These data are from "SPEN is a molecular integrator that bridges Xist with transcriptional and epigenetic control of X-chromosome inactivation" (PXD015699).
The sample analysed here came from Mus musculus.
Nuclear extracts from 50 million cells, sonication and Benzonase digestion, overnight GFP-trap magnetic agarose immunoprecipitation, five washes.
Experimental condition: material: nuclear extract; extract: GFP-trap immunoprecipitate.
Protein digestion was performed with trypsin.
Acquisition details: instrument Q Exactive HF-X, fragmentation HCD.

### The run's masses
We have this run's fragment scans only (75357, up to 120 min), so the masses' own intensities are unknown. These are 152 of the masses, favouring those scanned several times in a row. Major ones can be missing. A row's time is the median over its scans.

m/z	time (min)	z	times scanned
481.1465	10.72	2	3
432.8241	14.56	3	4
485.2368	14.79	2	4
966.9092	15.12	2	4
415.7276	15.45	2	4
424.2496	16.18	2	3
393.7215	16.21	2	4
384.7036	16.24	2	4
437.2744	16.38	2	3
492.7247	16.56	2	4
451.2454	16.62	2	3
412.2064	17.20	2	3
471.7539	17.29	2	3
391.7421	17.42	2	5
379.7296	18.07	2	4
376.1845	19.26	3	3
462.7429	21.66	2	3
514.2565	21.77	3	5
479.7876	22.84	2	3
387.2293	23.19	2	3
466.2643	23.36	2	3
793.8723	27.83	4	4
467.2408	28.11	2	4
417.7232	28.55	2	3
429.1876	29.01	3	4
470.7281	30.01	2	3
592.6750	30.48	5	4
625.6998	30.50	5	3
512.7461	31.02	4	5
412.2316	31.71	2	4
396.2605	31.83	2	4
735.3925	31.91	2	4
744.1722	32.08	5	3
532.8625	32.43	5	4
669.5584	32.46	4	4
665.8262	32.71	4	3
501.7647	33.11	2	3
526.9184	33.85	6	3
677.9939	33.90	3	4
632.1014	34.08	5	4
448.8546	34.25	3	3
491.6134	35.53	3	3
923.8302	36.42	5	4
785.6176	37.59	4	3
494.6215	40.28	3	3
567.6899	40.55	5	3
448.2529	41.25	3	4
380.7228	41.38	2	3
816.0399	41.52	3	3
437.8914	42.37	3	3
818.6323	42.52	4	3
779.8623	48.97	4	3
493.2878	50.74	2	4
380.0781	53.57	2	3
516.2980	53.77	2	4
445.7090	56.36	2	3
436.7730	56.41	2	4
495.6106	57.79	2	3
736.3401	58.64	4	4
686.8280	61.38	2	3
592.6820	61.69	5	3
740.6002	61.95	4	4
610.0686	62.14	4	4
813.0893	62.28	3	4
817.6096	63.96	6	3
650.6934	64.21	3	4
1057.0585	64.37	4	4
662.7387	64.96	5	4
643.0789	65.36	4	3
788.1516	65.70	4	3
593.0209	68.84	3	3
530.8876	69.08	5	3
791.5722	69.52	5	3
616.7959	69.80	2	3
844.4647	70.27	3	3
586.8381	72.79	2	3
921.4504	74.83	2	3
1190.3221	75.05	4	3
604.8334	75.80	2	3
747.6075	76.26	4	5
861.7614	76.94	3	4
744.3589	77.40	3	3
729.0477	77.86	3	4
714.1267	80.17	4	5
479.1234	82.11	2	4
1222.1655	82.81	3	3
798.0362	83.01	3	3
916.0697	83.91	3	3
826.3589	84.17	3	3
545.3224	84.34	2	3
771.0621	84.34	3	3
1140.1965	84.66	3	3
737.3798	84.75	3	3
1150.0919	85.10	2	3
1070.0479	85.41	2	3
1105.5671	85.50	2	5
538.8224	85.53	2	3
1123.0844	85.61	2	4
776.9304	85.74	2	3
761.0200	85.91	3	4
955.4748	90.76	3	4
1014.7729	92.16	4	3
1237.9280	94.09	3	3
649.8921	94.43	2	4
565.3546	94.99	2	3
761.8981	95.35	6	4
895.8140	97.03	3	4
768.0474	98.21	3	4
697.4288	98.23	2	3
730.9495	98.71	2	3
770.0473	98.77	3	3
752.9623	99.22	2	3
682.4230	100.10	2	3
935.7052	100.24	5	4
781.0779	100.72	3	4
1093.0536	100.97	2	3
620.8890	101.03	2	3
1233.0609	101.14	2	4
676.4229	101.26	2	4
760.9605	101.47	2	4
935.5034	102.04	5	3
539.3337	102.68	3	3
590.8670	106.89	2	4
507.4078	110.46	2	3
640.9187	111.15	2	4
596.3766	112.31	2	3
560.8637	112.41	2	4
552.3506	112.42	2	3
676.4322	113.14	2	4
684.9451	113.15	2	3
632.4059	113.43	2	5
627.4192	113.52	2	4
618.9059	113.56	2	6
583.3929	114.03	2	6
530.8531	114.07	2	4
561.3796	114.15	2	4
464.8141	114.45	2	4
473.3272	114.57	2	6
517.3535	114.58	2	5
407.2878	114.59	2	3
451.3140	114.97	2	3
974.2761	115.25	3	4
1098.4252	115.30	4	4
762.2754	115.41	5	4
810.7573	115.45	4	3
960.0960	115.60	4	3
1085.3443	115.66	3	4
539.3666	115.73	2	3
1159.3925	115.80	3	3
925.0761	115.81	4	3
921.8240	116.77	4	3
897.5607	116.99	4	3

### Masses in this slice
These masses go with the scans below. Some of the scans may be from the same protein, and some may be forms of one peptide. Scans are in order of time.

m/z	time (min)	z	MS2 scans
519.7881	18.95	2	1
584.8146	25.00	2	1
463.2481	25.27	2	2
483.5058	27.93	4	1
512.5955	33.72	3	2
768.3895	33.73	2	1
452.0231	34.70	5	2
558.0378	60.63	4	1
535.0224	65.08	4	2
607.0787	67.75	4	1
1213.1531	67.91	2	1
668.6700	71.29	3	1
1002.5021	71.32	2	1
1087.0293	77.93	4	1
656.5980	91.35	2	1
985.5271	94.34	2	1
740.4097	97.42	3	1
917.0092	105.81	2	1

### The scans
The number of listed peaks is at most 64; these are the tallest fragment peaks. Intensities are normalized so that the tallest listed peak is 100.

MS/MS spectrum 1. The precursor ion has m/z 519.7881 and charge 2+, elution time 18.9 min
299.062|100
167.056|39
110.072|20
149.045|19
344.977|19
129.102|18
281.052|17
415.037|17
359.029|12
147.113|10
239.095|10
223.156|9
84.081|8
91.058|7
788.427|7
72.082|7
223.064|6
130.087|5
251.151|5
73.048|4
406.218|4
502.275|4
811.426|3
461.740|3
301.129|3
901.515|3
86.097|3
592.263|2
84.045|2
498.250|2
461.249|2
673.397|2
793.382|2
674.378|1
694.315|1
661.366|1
Top candidate: HLNEEIRK, probability 98%
From: Centrosome-associated protein ALMS1 (Alms1, Q8K4E0)
Peak identities: 110.072 (imm. H); 129.102 (y1-H2O); 147.113 (y1); 223.156 (a2); 84.081 (imm. K-NH3); 788.427 (y6); 130.087 (y1-NH3); 251.151 (b2); 901.515 (y7); 86.097 (imm. L/I); 84.045 (imm. E-H2O); 674.378 (y5)

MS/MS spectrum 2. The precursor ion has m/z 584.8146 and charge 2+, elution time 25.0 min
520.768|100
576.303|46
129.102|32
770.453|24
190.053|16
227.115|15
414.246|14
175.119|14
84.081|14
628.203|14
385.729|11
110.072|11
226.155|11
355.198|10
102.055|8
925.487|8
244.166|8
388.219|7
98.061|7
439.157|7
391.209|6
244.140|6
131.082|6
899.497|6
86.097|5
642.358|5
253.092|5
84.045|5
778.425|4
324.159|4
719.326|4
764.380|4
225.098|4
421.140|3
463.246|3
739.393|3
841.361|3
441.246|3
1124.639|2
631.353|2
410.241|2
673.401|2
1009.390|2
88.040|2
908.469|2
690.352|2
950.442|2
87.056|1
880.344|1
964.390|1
Top candidate: SRFFSRPSGK, probability 90%
From: RRP12-like protein (Rrp12, Q6P5B0)
Peak identities: 576.303 (precursor-NH3²⁺); 129.102 (y1-H2O); 227.115 (b2-NH3); 84.081 (imm. K-NH3); 925.487 (y8); 388.219 (y4); 391.209 (b3); 244.140 (b2); 778.425 (y7); 764.380 (b6-NH3); 463.246 (y8²⁺); 631.353 (y6); 908.469 (y8-NH3)

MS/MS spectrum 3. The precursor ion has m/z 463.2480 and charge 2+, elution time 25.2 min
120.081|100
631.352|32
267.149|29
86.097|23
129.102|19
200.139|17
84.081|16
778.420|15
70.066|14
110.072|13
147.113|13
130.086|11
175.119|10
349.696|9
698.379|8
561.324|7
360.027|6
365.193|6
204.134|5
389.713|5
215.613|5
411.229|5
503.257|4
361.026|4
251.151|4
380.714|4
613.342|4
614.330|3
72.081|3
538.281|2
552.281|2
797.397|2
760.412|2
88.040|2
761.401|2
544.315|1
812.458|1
Top candidate: FFSRPSGK, probability 99%
From: RRP12-like protein (Rrp12, Q6P5B0)
Peak identities: 120.081 (imm. F); 631.352 (y6); 267.149 (a2); 129.102 (y1-H2O); 84.081 (imm. K-NH3); 778.420 (y7); 70.066 (imm. P); 147.113 (y1); 130.086 (y1-NH3); 204.134 (y2); 389.713 (y7²⁺); 613.342 (y6-H2O); 614.330 (y6-NH3); 538.281 (b4); 760.412 (y7-H2O); 761.401 (y7-NH3); 544.315 (y5)

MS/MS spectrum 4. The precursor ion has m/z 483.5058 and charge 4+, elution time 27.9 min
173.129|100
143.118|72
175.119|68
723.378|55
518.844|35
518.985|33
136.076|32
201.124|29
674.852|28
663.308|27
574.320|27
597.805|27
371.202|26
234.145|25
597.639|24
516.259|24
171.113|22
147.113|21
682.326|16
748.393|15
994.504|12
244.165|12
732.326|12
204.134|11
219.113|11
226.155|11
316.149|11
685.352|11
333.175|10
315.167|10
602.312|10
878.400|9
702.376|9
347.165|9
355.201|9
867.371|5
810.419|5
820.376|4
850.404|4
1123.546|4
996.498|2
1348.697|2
Top candidate: GLSLDPPKEPSKGSHPER, probability 90%
From: Multivesicular body subunit 12A (Mvb12a, Q78HU3)
Peak identities: 143.118 (a2); 175.119 (y1); 723.378 (y13²⁺); 674.852 (y12²⁺); 171.113 (b2); 682.326 (y6); 994.504 (y9); 316.149 (internal SLD); 810.419 (y7); 1123.546 (y10); 1348.697 (y12)

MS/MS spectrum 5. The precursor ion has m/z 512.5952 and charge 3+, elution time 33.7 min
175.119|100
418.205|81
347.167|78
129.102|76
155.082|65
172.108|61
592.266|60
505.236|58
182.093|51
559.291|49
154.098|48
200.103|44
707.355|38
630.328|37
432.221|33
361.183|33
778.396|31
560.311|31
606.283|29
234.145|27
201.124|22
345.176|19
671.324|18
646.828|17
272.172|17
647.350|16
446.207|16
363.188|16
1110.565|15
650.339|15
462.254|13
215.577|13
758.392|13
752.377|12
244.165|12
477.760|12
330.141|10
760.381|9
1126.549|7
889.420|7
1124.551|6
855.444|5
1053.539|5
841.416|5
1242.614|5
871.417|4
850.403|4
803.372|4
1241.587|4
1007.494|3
Top candidate: KAMDLAQAGSTVESK, probability 99%
From: RRP12-like protein (Rrp12, Q6P5B0)
Peak identities: 129.102 (y1-H2O); 559.291 (b5); 707.355 (y7); 630.328 (b6); 778.396 (y8); 234.145 (y2); 345.176 (y3-H2O); 446.207 (b4); 363.188 (y3); 650.339 (y6); 462.254 (y4); 758.392 (b7); 760.381 (y8-H2O); 889.420 (y9-NH3)

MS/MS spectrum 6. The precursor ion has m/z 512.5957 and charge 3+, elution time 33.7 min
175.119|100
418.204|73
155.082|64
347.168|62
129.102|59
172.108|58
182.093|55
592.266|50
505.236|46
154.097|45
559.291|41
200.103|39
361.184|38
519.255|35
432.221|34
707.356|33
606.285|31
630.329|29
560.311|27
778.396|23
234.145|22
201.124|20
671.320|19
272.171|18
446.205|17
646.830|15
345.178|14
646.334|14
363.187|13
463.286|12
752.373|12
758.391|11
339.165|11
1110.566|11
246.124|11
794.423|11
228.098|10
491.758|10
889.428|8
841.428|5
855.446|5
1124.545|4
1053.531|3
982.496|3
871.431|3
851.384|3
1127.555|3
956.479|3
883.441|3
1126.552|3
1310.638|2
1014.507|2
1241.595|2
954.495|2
The same precursor as scan 5 and at about the same time. Shared peaks include scan 5's b4, b5, b6, b7, y2, y3, y7 and y8.
Top candidate: KAMDLAQAGSTVESK, probability 99%
From: RRP12-like protein (Rrp12, Q6P5B0)
Peak identities: 129.102 (y1-H2O); 559.291 (b5); 707.356 (y7); 630.329 (b6); 778.396 (y8); 234.145 (y2); 446.205 (b4); 345.178 (y3-H2O); 363.187 (y3); 758.391 (b7); 889.428 (y9-NH3)

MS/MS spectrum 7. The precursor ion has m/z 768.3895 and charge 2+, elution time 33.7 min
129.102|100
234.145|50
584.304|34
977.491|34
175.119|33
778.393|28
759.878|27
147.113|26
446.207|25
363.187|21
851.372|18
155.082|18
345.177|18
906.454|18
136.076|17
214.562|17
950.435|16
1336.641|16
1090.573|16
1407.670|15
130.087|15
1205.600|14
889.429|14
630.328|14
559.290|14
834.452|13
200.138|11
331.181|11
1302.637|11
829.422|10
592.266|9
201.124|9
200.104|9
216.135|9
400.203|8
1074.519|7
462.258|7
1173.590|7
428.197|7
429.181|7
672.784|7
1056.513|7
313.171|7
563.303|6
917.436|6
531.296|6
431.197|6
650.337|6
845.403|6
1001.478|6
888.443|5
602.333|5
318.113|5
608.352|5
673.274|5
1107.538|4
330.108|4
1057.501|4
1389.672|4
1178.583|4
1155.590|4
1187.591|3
Same neutral mass as scan 5, in a different charge state and at about the same time. The peaks in common include scan 5's b4, b5, b6, y2, y3, y4, y6 and y8.
Top candidate: KAMDLAQAGSTVESK, probability 99%
From: RRP12-like protein (Rrp12, Q6P5B0)
Peak identities: 129.102 (y1-H2O); 234.145 (y2); 977.491 (y10); 778.393 (y8); 759.878 (precursor-NH3²⁺); 147.113 (y1); 446.207 (b4); 363.187 (y3); 345.177 (y3-H2O); 906.454 (y9); 1336.641 (y13); 1090.573 (y11); 1407.670 (y14); 130.087 (y1-NH3); 1205.600 (y12); 889.429 (y9-NH3); 630.328 (b6); 559.290 (b5); 200.138 (b2); 331.181 (b3); 1302.637 (b13); 829.422 (b8); 201.124 (internal TV); 200.104 (internal AQ); 216.135 (y2-H2O); 1074.519 (b11); 462.258 (y4); 1173.590 (b12); 428.197 (b4-H2O); 429.181 (b4-NH3); 1056.513 (b11-H2O); 313.171 (b3-H2O); 563.303 (y5); 531.296 (a5); 431.197 (internal AMDL); 650.337 (y6); 888.443 (y9-H2O); 602.333 (a6); 318.113 (internal AMD); 1057.501 (b11-NH3); 1389.672 (b14); 1155.590 (b12-H2O); 1187.591 (y12-H2O)

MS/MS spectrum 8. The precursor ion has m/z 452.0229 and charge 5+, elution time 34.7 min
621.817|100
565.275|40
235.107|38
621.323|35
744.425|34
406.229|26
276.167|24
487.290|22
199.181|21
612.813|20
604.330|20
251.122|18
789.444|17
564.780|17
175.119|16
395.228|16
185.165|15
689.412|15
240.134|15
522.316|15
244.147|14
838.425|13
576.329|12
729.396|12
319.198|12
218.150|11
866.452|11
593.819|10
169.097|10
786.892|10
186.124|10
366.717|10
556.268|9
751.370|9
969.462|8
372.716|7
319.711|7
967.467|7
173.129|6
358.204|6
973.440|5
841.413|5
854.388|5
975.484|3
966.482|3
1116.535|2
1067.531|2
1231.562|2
Top candidate: GSDFMFGEKAPAHHPAAVSTAK, probability 90%
From: RRP12-like protein (Rrp12, Q6P5B0)
Peak identities: 744.425 (y8); 406.229 (y4); 487.290 (y5-H2O); 564.780 (precursor⁴⁺); 240.134 (internal APA); 244.147 (y5-H2O²⁺); 576.329 (y6); 319.198 (y3); 218.150 (y2); 593.819 (y12²⁺); 372.716 (y8²⁺)

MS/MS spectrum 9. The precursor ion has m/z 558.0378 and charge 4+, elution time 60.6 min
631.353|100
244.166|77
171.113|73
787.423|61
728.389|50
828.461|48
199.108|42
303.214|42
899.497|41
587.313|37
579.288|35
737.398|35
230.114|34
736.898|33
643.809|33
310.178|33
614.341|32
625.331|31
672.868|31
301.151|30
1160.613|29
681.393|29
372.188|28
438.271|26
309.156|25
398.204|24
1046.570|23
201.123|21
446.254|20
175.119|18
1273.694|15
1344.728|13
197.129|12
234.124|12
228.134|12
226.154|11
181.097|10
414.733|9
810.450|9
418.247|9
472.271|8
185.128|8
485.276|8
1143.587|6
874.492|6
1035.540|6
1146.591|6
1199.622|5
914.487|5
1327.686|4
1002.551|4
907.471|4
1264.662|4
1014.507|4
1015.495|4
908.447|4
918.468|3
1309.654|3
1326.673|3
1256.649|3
Top candidate: SRAWLKEGGGDEPLNFLDPK, probability 90%
From: RRP12-like protein (Rrp12, Q6P5B0)
Peak identities: 244.166 (y2); 828.461 (y7-H2O); 579.288 (b11²⁺); 643.809 (b12²⁺); 310.178 (y5²⁺); 614.341 (b5); 372.188 (internal KEGG); 226.154 (y2-H2O); 414.733 (y7-H2O²⁺)

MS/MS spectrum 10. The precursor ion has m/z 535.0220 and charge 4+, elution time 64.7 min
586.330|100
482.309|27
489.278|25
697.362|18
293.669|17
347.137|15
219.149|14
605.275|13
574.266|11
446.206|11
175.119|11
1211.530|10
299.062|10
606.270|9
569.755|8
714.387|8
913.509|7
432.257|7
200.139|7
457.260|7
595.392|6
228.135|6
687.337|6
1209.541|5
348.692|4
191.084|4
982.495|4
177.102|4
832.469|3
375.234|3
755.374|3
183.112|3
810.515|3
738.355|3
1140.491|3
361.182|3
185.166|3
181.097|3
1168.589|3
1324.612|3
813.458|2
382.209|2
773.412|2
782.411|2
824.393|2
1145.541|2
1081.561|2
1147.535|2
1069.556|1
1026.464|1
Top candidate: not identified

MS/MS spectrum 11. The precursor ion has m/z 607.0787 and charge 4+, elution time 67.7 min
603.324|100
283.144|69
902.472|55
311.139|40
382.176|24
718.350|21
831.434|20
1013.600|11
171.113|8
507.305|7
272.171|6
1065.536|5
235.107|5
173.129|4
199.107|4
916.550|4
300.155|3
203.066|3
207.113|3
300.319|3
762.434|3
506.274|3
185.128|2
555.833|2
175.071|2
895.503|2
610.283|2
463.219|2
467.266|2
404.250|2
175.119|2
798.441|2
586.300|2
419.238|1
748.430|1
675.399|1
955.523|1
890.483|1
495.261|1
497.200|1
Top candidate: SDLTVDAVKLHNELQSGTLSLGK, probability 90%
From: RRP12-like protein (Rrp12, Q6P5B0)
Peak identities: 203.066 (b2); 762.434 (y8); 175.071 (a2); 404.250 (y4); 675.399 (y7); 955.523 (y18²⁺); 890.483 (y9)
Apparently also in the isolation window: FYALDPSFPR (2+), giving 175.119 (y1); 272.171 (y2); 311.139 (b2); 382.176 (b3); 419.238 (y3); 495.261 (b4); 506.274 (y4); 603.324 (y5); 610.283 (b5); 718.350 (y6); 831.434 (y7); 902.472 (y8); 1065.536 (y9)

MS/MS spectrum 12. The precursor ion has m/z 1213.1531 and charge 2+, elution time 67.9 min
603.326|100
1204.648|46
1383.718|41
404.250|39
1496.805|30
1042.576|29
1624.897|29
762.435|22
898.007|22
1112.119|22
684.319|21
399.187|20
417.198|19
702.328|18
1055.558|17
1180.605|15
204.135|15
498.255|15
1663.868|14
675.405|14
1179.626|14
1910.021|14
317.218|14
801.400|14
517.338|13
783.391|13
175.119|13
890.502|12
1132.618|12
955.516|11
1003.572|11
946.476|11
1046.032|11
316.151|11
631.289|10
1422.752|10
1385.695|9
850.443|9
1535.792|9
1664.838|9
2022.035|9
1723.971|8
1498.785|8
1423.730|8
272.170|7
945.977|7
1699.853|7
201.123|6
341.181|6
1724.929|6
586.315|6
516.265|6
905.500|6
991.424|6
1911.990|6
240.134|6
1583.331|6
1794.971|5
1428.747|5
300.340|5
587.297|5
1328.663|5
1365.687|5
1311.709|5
The same neutral mass as scan 11, in a different charge state and at about the same time. The peaks in common include scan 11's y4, y7, y8, y9 and y18²⁺.
Top candidate: SDLTVDAVKLHNELQSGTLSLGK, probability 99%
From: RRP12-like protein (Rrp12, Q6P5B0)
Peak identities: 1204.648 (precursor-NH3²⁺); 1383.718 (y13); 404.250 (y4); 1496.805 (y14); 1042.576 (b10); 1624.897 (y15); 762.435 (y8); 898.007 (y17²⁺); 1112.119 (y21²⁺); 684.319 (b7-H2O); 399.187 (b4-H2O); 417.198 (b4); 702.328 (b7); 204.135 (y2); 498.255 (b5-H2O); 1663.868 (b15); 675.405 (y7); 1179.626 (b11); 1910.021 (y18); 317.218 (y3); 801.400 (b8); 517.338 (y5); 783.391 (b8-H2O); 890.502 (y9); 1132.618 (y11); 955.516 (y18²⁺); 1003.572 (y10); 946.476 (b18-NH3²⁺); 1046.032 (b20-H2O²⁺); 316.151 (b3); 631.289 (b6); 1535.792 (b14); 2022.035 (b19); 1723.971 (y16); 945.977 (b18-H2O²⁺); 201.123 (internal TV); 516.265 (b5)

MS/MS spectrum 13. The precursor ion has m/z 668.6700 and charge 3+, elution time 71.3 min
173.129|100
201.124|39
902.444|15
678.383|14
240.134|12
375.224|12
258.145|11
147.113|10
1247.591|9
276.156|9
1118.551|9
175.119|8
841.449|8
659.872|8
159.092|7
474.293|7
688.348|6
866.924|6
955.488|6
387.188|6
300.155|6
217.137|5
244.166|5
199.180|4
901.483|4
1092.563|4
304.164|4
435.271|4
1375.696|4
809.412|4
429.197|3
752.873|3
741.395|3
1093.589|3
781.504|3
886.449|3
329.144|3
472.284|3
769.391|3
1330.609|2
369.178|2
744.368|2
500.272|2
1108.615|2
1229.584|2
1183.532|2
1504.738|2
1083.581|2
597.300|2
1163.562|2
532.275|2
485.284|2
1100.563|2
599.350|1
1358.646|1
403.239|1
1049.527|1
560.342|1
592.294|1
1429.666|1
Top candidate: SLADIEKEYNYGFVVEK, probability 99%
From: Multivesicular body subunit 12A (Mvb12a, Q78HU3)
Peak identities: 173.129 (a2); 201.124 (b2); 902.444 (y15²⁺); 678.383 (y6); 375.224 (y3); 258.145 (y2-H2O); 147.113 (y1); 1247.591 (y10); 276.156 (y2); 1118.551 (y9); 841.449 (y7); 474.293 (y4); 688.348 (y11²⁺); 866.924 (y14²⁺); 955.488 (y8); 387.188 (b4); 300.155 (internal LAD); 244.166 (a3); 304.164 (internal GFV); 1375.696 (y11); 809.412 (y13²⁺); 429.197 (internal ADIE); 752.873 (y12²⁺); 886.449 (b8); 369.178 (b4-H2O); 500.272 (b5); 1229.584 (y10-H2O); 1504.738 (y12); 1163.562 (b10)

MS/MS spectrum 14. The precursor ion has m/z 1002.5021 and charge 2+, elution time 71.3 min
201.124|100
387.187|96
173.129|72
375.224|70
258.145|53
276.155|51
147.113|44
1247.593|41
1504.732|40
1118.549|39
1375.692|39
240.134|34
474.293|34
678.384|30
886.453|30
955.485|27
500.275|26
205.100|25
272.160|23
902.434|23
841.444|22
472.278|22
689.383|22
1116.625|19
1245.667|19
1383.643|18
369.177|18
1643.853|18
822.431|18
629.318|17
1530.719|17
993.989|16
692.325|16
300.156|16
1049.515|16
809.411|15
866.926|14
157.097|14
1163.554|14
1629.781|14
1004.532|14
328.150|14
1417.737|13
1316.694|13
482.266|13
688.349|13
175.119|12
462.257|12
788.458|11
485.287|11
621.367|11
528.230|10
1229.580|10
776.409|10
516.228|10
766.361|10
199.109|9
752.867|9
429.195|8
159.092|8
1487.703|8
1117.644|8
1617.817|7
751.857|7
The same neutral mass as scan 13, in a different charge state and at about the same time. Shared peaks include that scan's y9, y10, y11, y11²⁺, y12, y12²⁺, y13²⁺ and y14²⁺.
Top candidate: SLADIEKEYNYGFVVEK, probability 99%
From: Multivesicular body subunit 12A (Mvb12a, Q78HU3)
Peak identities: 201.124 (b2); 387.187 (b4); 173.129 (a2); 375.224 (y3); 258.145 (y2-H2O); 276.155 (y2); 147.113 (y1); 1247.593 (y10); 1504.732 (y12); 1118.549 (y9); 1375.692 (y11); 474.293 (y4); 678.384 (y6); 886.453 (b8); 955.485 (y8); 500.275 (b5); 272.160 (b3); 841.444 (y7); 472.278 (a5); 1383.643 (b12); 369.177 (b4-H2O); 629.318 (b6); 1530.719 (b13); 993.989 (precursor-NH3²⁺); 692.325 (b12²⁺); 300.156 (internal LAD); 1049.515 (b9); 809.411 (y13²⁺); 866.926 (y14²⁺); 1163.554 (b10); 1629.781 (b14); 482.266 (b5-H2O); 688.349 (y11²⁺); 621.367 (y5); 1229.580 (y10-H2O); 752.867 (y12²⁺); 429.195 (internal ADIE); 1487.703 (y12-NH3); 1617.817 (y13)

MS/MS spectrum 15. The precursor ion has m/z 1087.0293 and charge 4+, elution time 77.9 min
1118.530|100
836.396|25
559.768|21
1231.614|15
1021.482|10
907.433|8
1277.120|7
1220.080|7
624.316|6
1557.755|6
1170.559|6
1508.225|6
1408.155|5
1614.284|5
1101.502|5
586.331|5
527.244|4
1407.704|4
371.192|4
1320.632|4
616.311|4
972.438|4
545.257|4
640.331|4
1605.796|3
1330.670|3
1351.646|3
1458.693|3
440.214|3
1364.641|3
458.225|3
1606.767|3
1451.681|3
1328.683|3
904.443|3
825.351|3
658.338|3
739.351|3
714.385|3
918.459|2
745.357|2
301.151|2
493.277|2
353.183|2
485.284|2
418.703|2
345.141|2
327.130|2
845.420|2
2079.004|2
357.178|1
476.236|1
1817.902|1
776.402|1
Top candidate: LSTSSSISSADLFDEQRKQTAGNYNLSNVLPNAPDMAQFK, probability 90%
From: ADP-ribosylation factor GTPase-activating protein 3 (Arfgap3, Q9D8S3)
Peak identities: 1118.530 (y10); 836.396 (y7); 559.768 (y10²⁺); 1231.614 (y11); 1021.482 (y9); 907.433 (y8); 624.316 (y5); 1557.755 (b29²⁺); 1508.225 (b28²⁺); 1614.284 (b30²⁺); 1101.502 (y10-NH3); 371.192 (b4-H2O); 616.311 (y11²⁺); 545.257 (b6-H2O); 1605.796 (b30-NH3²⁺); 1330.670 (y12); 458.225 (b5-H2O); 658.338 (b7-H2O); 739.351 (y6); 301.151 (internal QTA); 493.277 (y4); 418.703 (y7²⁺); 476.236 (b5)

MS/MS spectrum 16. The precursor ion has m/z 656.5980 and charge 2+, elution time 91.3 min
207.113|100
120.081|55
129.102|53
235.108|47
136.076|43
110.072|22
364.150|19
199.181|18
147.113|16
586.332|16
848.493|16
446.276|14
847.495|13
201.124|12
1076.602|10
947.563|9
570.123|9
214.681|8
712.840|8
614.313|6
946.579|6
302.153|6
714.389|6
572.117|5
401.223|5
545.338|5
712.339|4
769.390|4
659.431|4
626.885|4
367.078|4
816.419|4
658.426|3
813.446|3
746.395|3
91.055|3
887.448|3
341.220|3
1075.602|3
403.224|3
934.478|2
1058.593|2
Top candidate: no peptide assigned

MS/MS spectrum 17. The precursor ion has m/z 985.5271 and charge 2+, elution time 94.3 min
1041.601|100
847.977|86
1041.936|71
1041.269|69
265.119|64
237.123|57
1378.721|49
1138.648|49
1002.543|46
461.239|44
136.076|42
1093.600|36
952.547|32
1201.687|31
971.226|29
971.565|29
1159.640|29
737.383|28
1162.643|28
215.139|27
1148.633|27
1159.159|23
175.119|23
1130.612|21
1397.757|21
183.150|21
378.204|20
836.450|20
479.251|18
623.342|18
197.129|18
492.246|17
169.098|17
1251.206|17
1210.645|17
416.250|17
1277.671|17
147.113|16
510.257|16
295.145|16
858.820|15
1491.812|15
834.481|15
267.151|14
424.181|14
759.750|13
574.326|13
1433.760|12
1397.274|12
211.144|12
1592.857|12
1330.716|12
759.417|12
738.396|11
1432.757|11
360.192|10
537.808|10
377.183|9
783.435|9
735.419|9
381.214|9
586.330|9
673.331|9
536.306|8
Top candidate: TYLTITEAQLVNSFLEK, probability 99%
From: RRP12-like protein (Rrp12, Q6P5B0)
Peak identities: 265.119 (b2); 237.123 (a2); 1378.721 (y12); 461.239 (b4-H2O); 136.076 (imm. Y); 737.383 (y6); 1148.633 (y10); 1130.612 (y10-H2O); 378.204 (b3); 836.450 (y7); 479.251 (b4); 623.342 (y5); 1277.671 (y11); 147.113 (y1); 1491.812 (y13); 574.326 (b5-H2O); 1592.857 (y14); 360.192 (b3-H2O); 536.306 (y4)

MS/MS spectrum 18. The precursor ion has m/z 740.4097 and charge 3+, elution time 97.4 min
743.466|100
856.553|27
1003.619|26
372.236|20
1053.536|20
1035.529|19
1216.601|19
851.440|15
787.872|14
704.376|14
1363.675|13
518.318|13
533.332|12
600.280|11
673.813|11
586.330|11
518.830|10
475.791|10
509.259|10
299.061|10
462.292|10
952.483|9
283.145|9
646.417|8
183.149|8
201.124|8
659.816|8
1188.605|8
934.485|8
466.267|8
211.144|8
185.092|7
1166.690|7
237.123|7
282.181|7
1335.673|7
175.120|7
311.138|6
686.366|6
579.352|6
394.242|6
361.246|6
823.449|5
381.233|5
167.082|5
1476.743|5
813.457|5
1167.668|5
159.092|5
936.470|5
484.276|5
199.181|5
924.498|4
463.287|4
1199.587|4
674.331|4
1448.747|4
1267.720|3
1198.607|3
Top candidate: ETRLGFFTTYFLPLATTLK, probability 99%
From: RRP12-like protein (Rrp12, Q6P5B0)
Peak identities: 743.466 (y7); 856.553 (y8); 1003.619 (y9); 372.236 (y7²⁺); 1053.536 (b9); 1035.529 (b9-H2O); 1216.601 (b10); 851.440 (b7); 704.376 (b6); 1363.675 (b11); 533.332 (y5); 600.280 (b10-NH3²⁺); 673.813 (b11-NH3²⁺); 462.292 (y4); 952.483 (b8); 283.145 (internal YF-CO); 646.417 (y6); 183.149 (internal LP-CO); 1188.605 (a10); 934.485 (b8-H2O); 211.144 (internal LP); 1166.690 (y10); 282.181 (internal PLA); 1335.673 (a11); 311.138 (internal YF); 686.366 (b6-H2O); 361.246 (y3); 823.449 (y14-NH3²⁺); 1476.743 (b12); 484.276 (internal PLATT); 924.498 (a8); 1199.587 (b10-NH3); 1267.720 (y11); 1198.607 (b10-H2O)

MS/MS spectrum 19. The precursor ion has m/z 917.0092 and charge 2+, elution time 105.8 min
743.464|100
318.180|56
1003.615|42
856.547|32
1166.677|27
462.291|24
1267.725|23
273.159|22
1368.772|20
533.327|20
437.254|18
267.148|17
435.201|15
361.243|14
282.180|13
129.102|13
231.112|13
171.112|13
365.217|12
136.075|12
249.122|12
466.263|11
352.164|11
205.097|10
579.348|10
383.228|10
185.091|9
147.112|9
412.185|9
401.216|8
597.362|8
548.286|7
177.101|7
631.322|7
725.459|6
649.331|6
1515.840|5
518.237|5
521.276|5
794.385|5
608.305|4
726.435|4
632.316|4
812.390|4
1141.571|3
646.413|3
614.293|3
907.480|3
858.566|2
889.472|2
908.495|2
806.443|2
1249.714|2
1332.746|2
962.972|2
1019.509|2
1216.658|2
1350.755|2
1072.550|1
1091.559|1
Against scan 18, this peptide measures about 386.20 Da lighter. Recurring here: scan 18's y4, y5, y6, y7, y8, y9, y10 and y11. Shifted by that mass: that scan's b6 to 318.180 (b3 here).
Top candidate: LGFFTTYFLPLATTLK, probability 99%
From: RRP12-like protein (Rrp12, Q6P5B0)
Peak identities: 743.464 (y7); 318.180 (b3); 1003.615 (y9); 856.547 (y8); 1166.677 (y10); 462.291 (y4); 1267.725 (y11); 1368.772 (y12); 533.327 (y5); 361.243 (y3); 282.180 (internal PLA); 129.102 (y1-H2O); 231.112 (internal FT-H2O); 171.112 (b2); 136.075 (imm. Y); 249.122 (internal FT); 352.164 (internal GFF); 205.097 (internal GF); 383.228 (internal PLAT); 147.112 (y1); 412.185 (internal TYF); 597.362 (internal PLATTL); 548.286 (b5-H2O); 177.101 (internal GF-CO); 725.459 (y7-H2O); 649.331 (b6-H2O); 1515.840 (y13); 521.276 (internal YFLP); 726.435 (y7-NH3); 812.390 (b7-H2O); 646.413 (y6); 908.495 (precursor-NH3²⁺); 1249.714 (y11-H2O); 1350.755 (y12-H2O); 1072.550 (b9-H2O)

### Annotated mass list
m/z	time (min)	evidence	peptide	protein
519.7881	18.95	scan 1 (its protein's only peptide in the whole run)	HLNEEIRK	Alms1 (rests on one peptide)
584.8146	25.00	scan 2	SRFFSRPSGK	Rrp12
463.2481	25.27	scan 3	FFSRPSGK	Rrp12
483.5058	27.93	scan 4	GLSLDPPKEPSKGSHPER	Mvb12a
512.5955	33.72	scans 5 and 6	KAMDLAQAGSTVESK	Rrp12
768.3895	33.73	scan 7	KAMDLAQAGSTVESK	Rrp12
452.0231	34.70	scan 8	GSDFMFGEKAPAHHPAAVSTAK	Rrp12
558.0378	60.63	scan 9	SRAWLKEGGGDEPLNFLDPK	Rrp12
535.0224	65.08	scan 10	unassigned	-
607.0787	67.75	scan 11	SDLTVDAVKLHNELQSGTLSLGK	Rrp12
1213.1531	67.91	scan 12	SDLTVDAVKLHNELQSGTLSLGK	Rrp12
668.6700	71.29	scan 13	SLADIEKEYNYGFVVEK	Mvb12a
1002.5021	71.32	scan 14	SLADIEKEYNYGFVVEK	Mvb12a
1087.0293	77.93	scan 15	LSTSSSISSADLFDEQRKQTAGNYNLSNVLPNAPDMAQFK	Arfgap3
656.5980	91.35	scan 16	unassigned	-
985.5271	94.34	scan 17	TYLTITEAQLVNSFLEK	Rrp12
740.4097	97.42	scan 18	ETRLGFFTTYFLPLATTLK	Rrp12
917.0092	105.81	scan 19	LGFFTTYFLPLATTLK	Rrp12

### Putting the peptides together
- Scans 2, 3, 5, 6, 7, 8, 9, 11, 12, 17, 18 and 19: 9 peptides of RRP12-like protein (Rrp12, Q6P5B0). These scans cover residues 39-71, 266-287, 580-598, 600-614, 720-736 and 1104-1123 of its 1295 residues.
- Scans 4, 13 and 14: 2 peptides of Multivesicular body subunit 12A (Mvb12a, Q78HU3). These scans cover residues 166-183 and 244-260 of its 271 residues.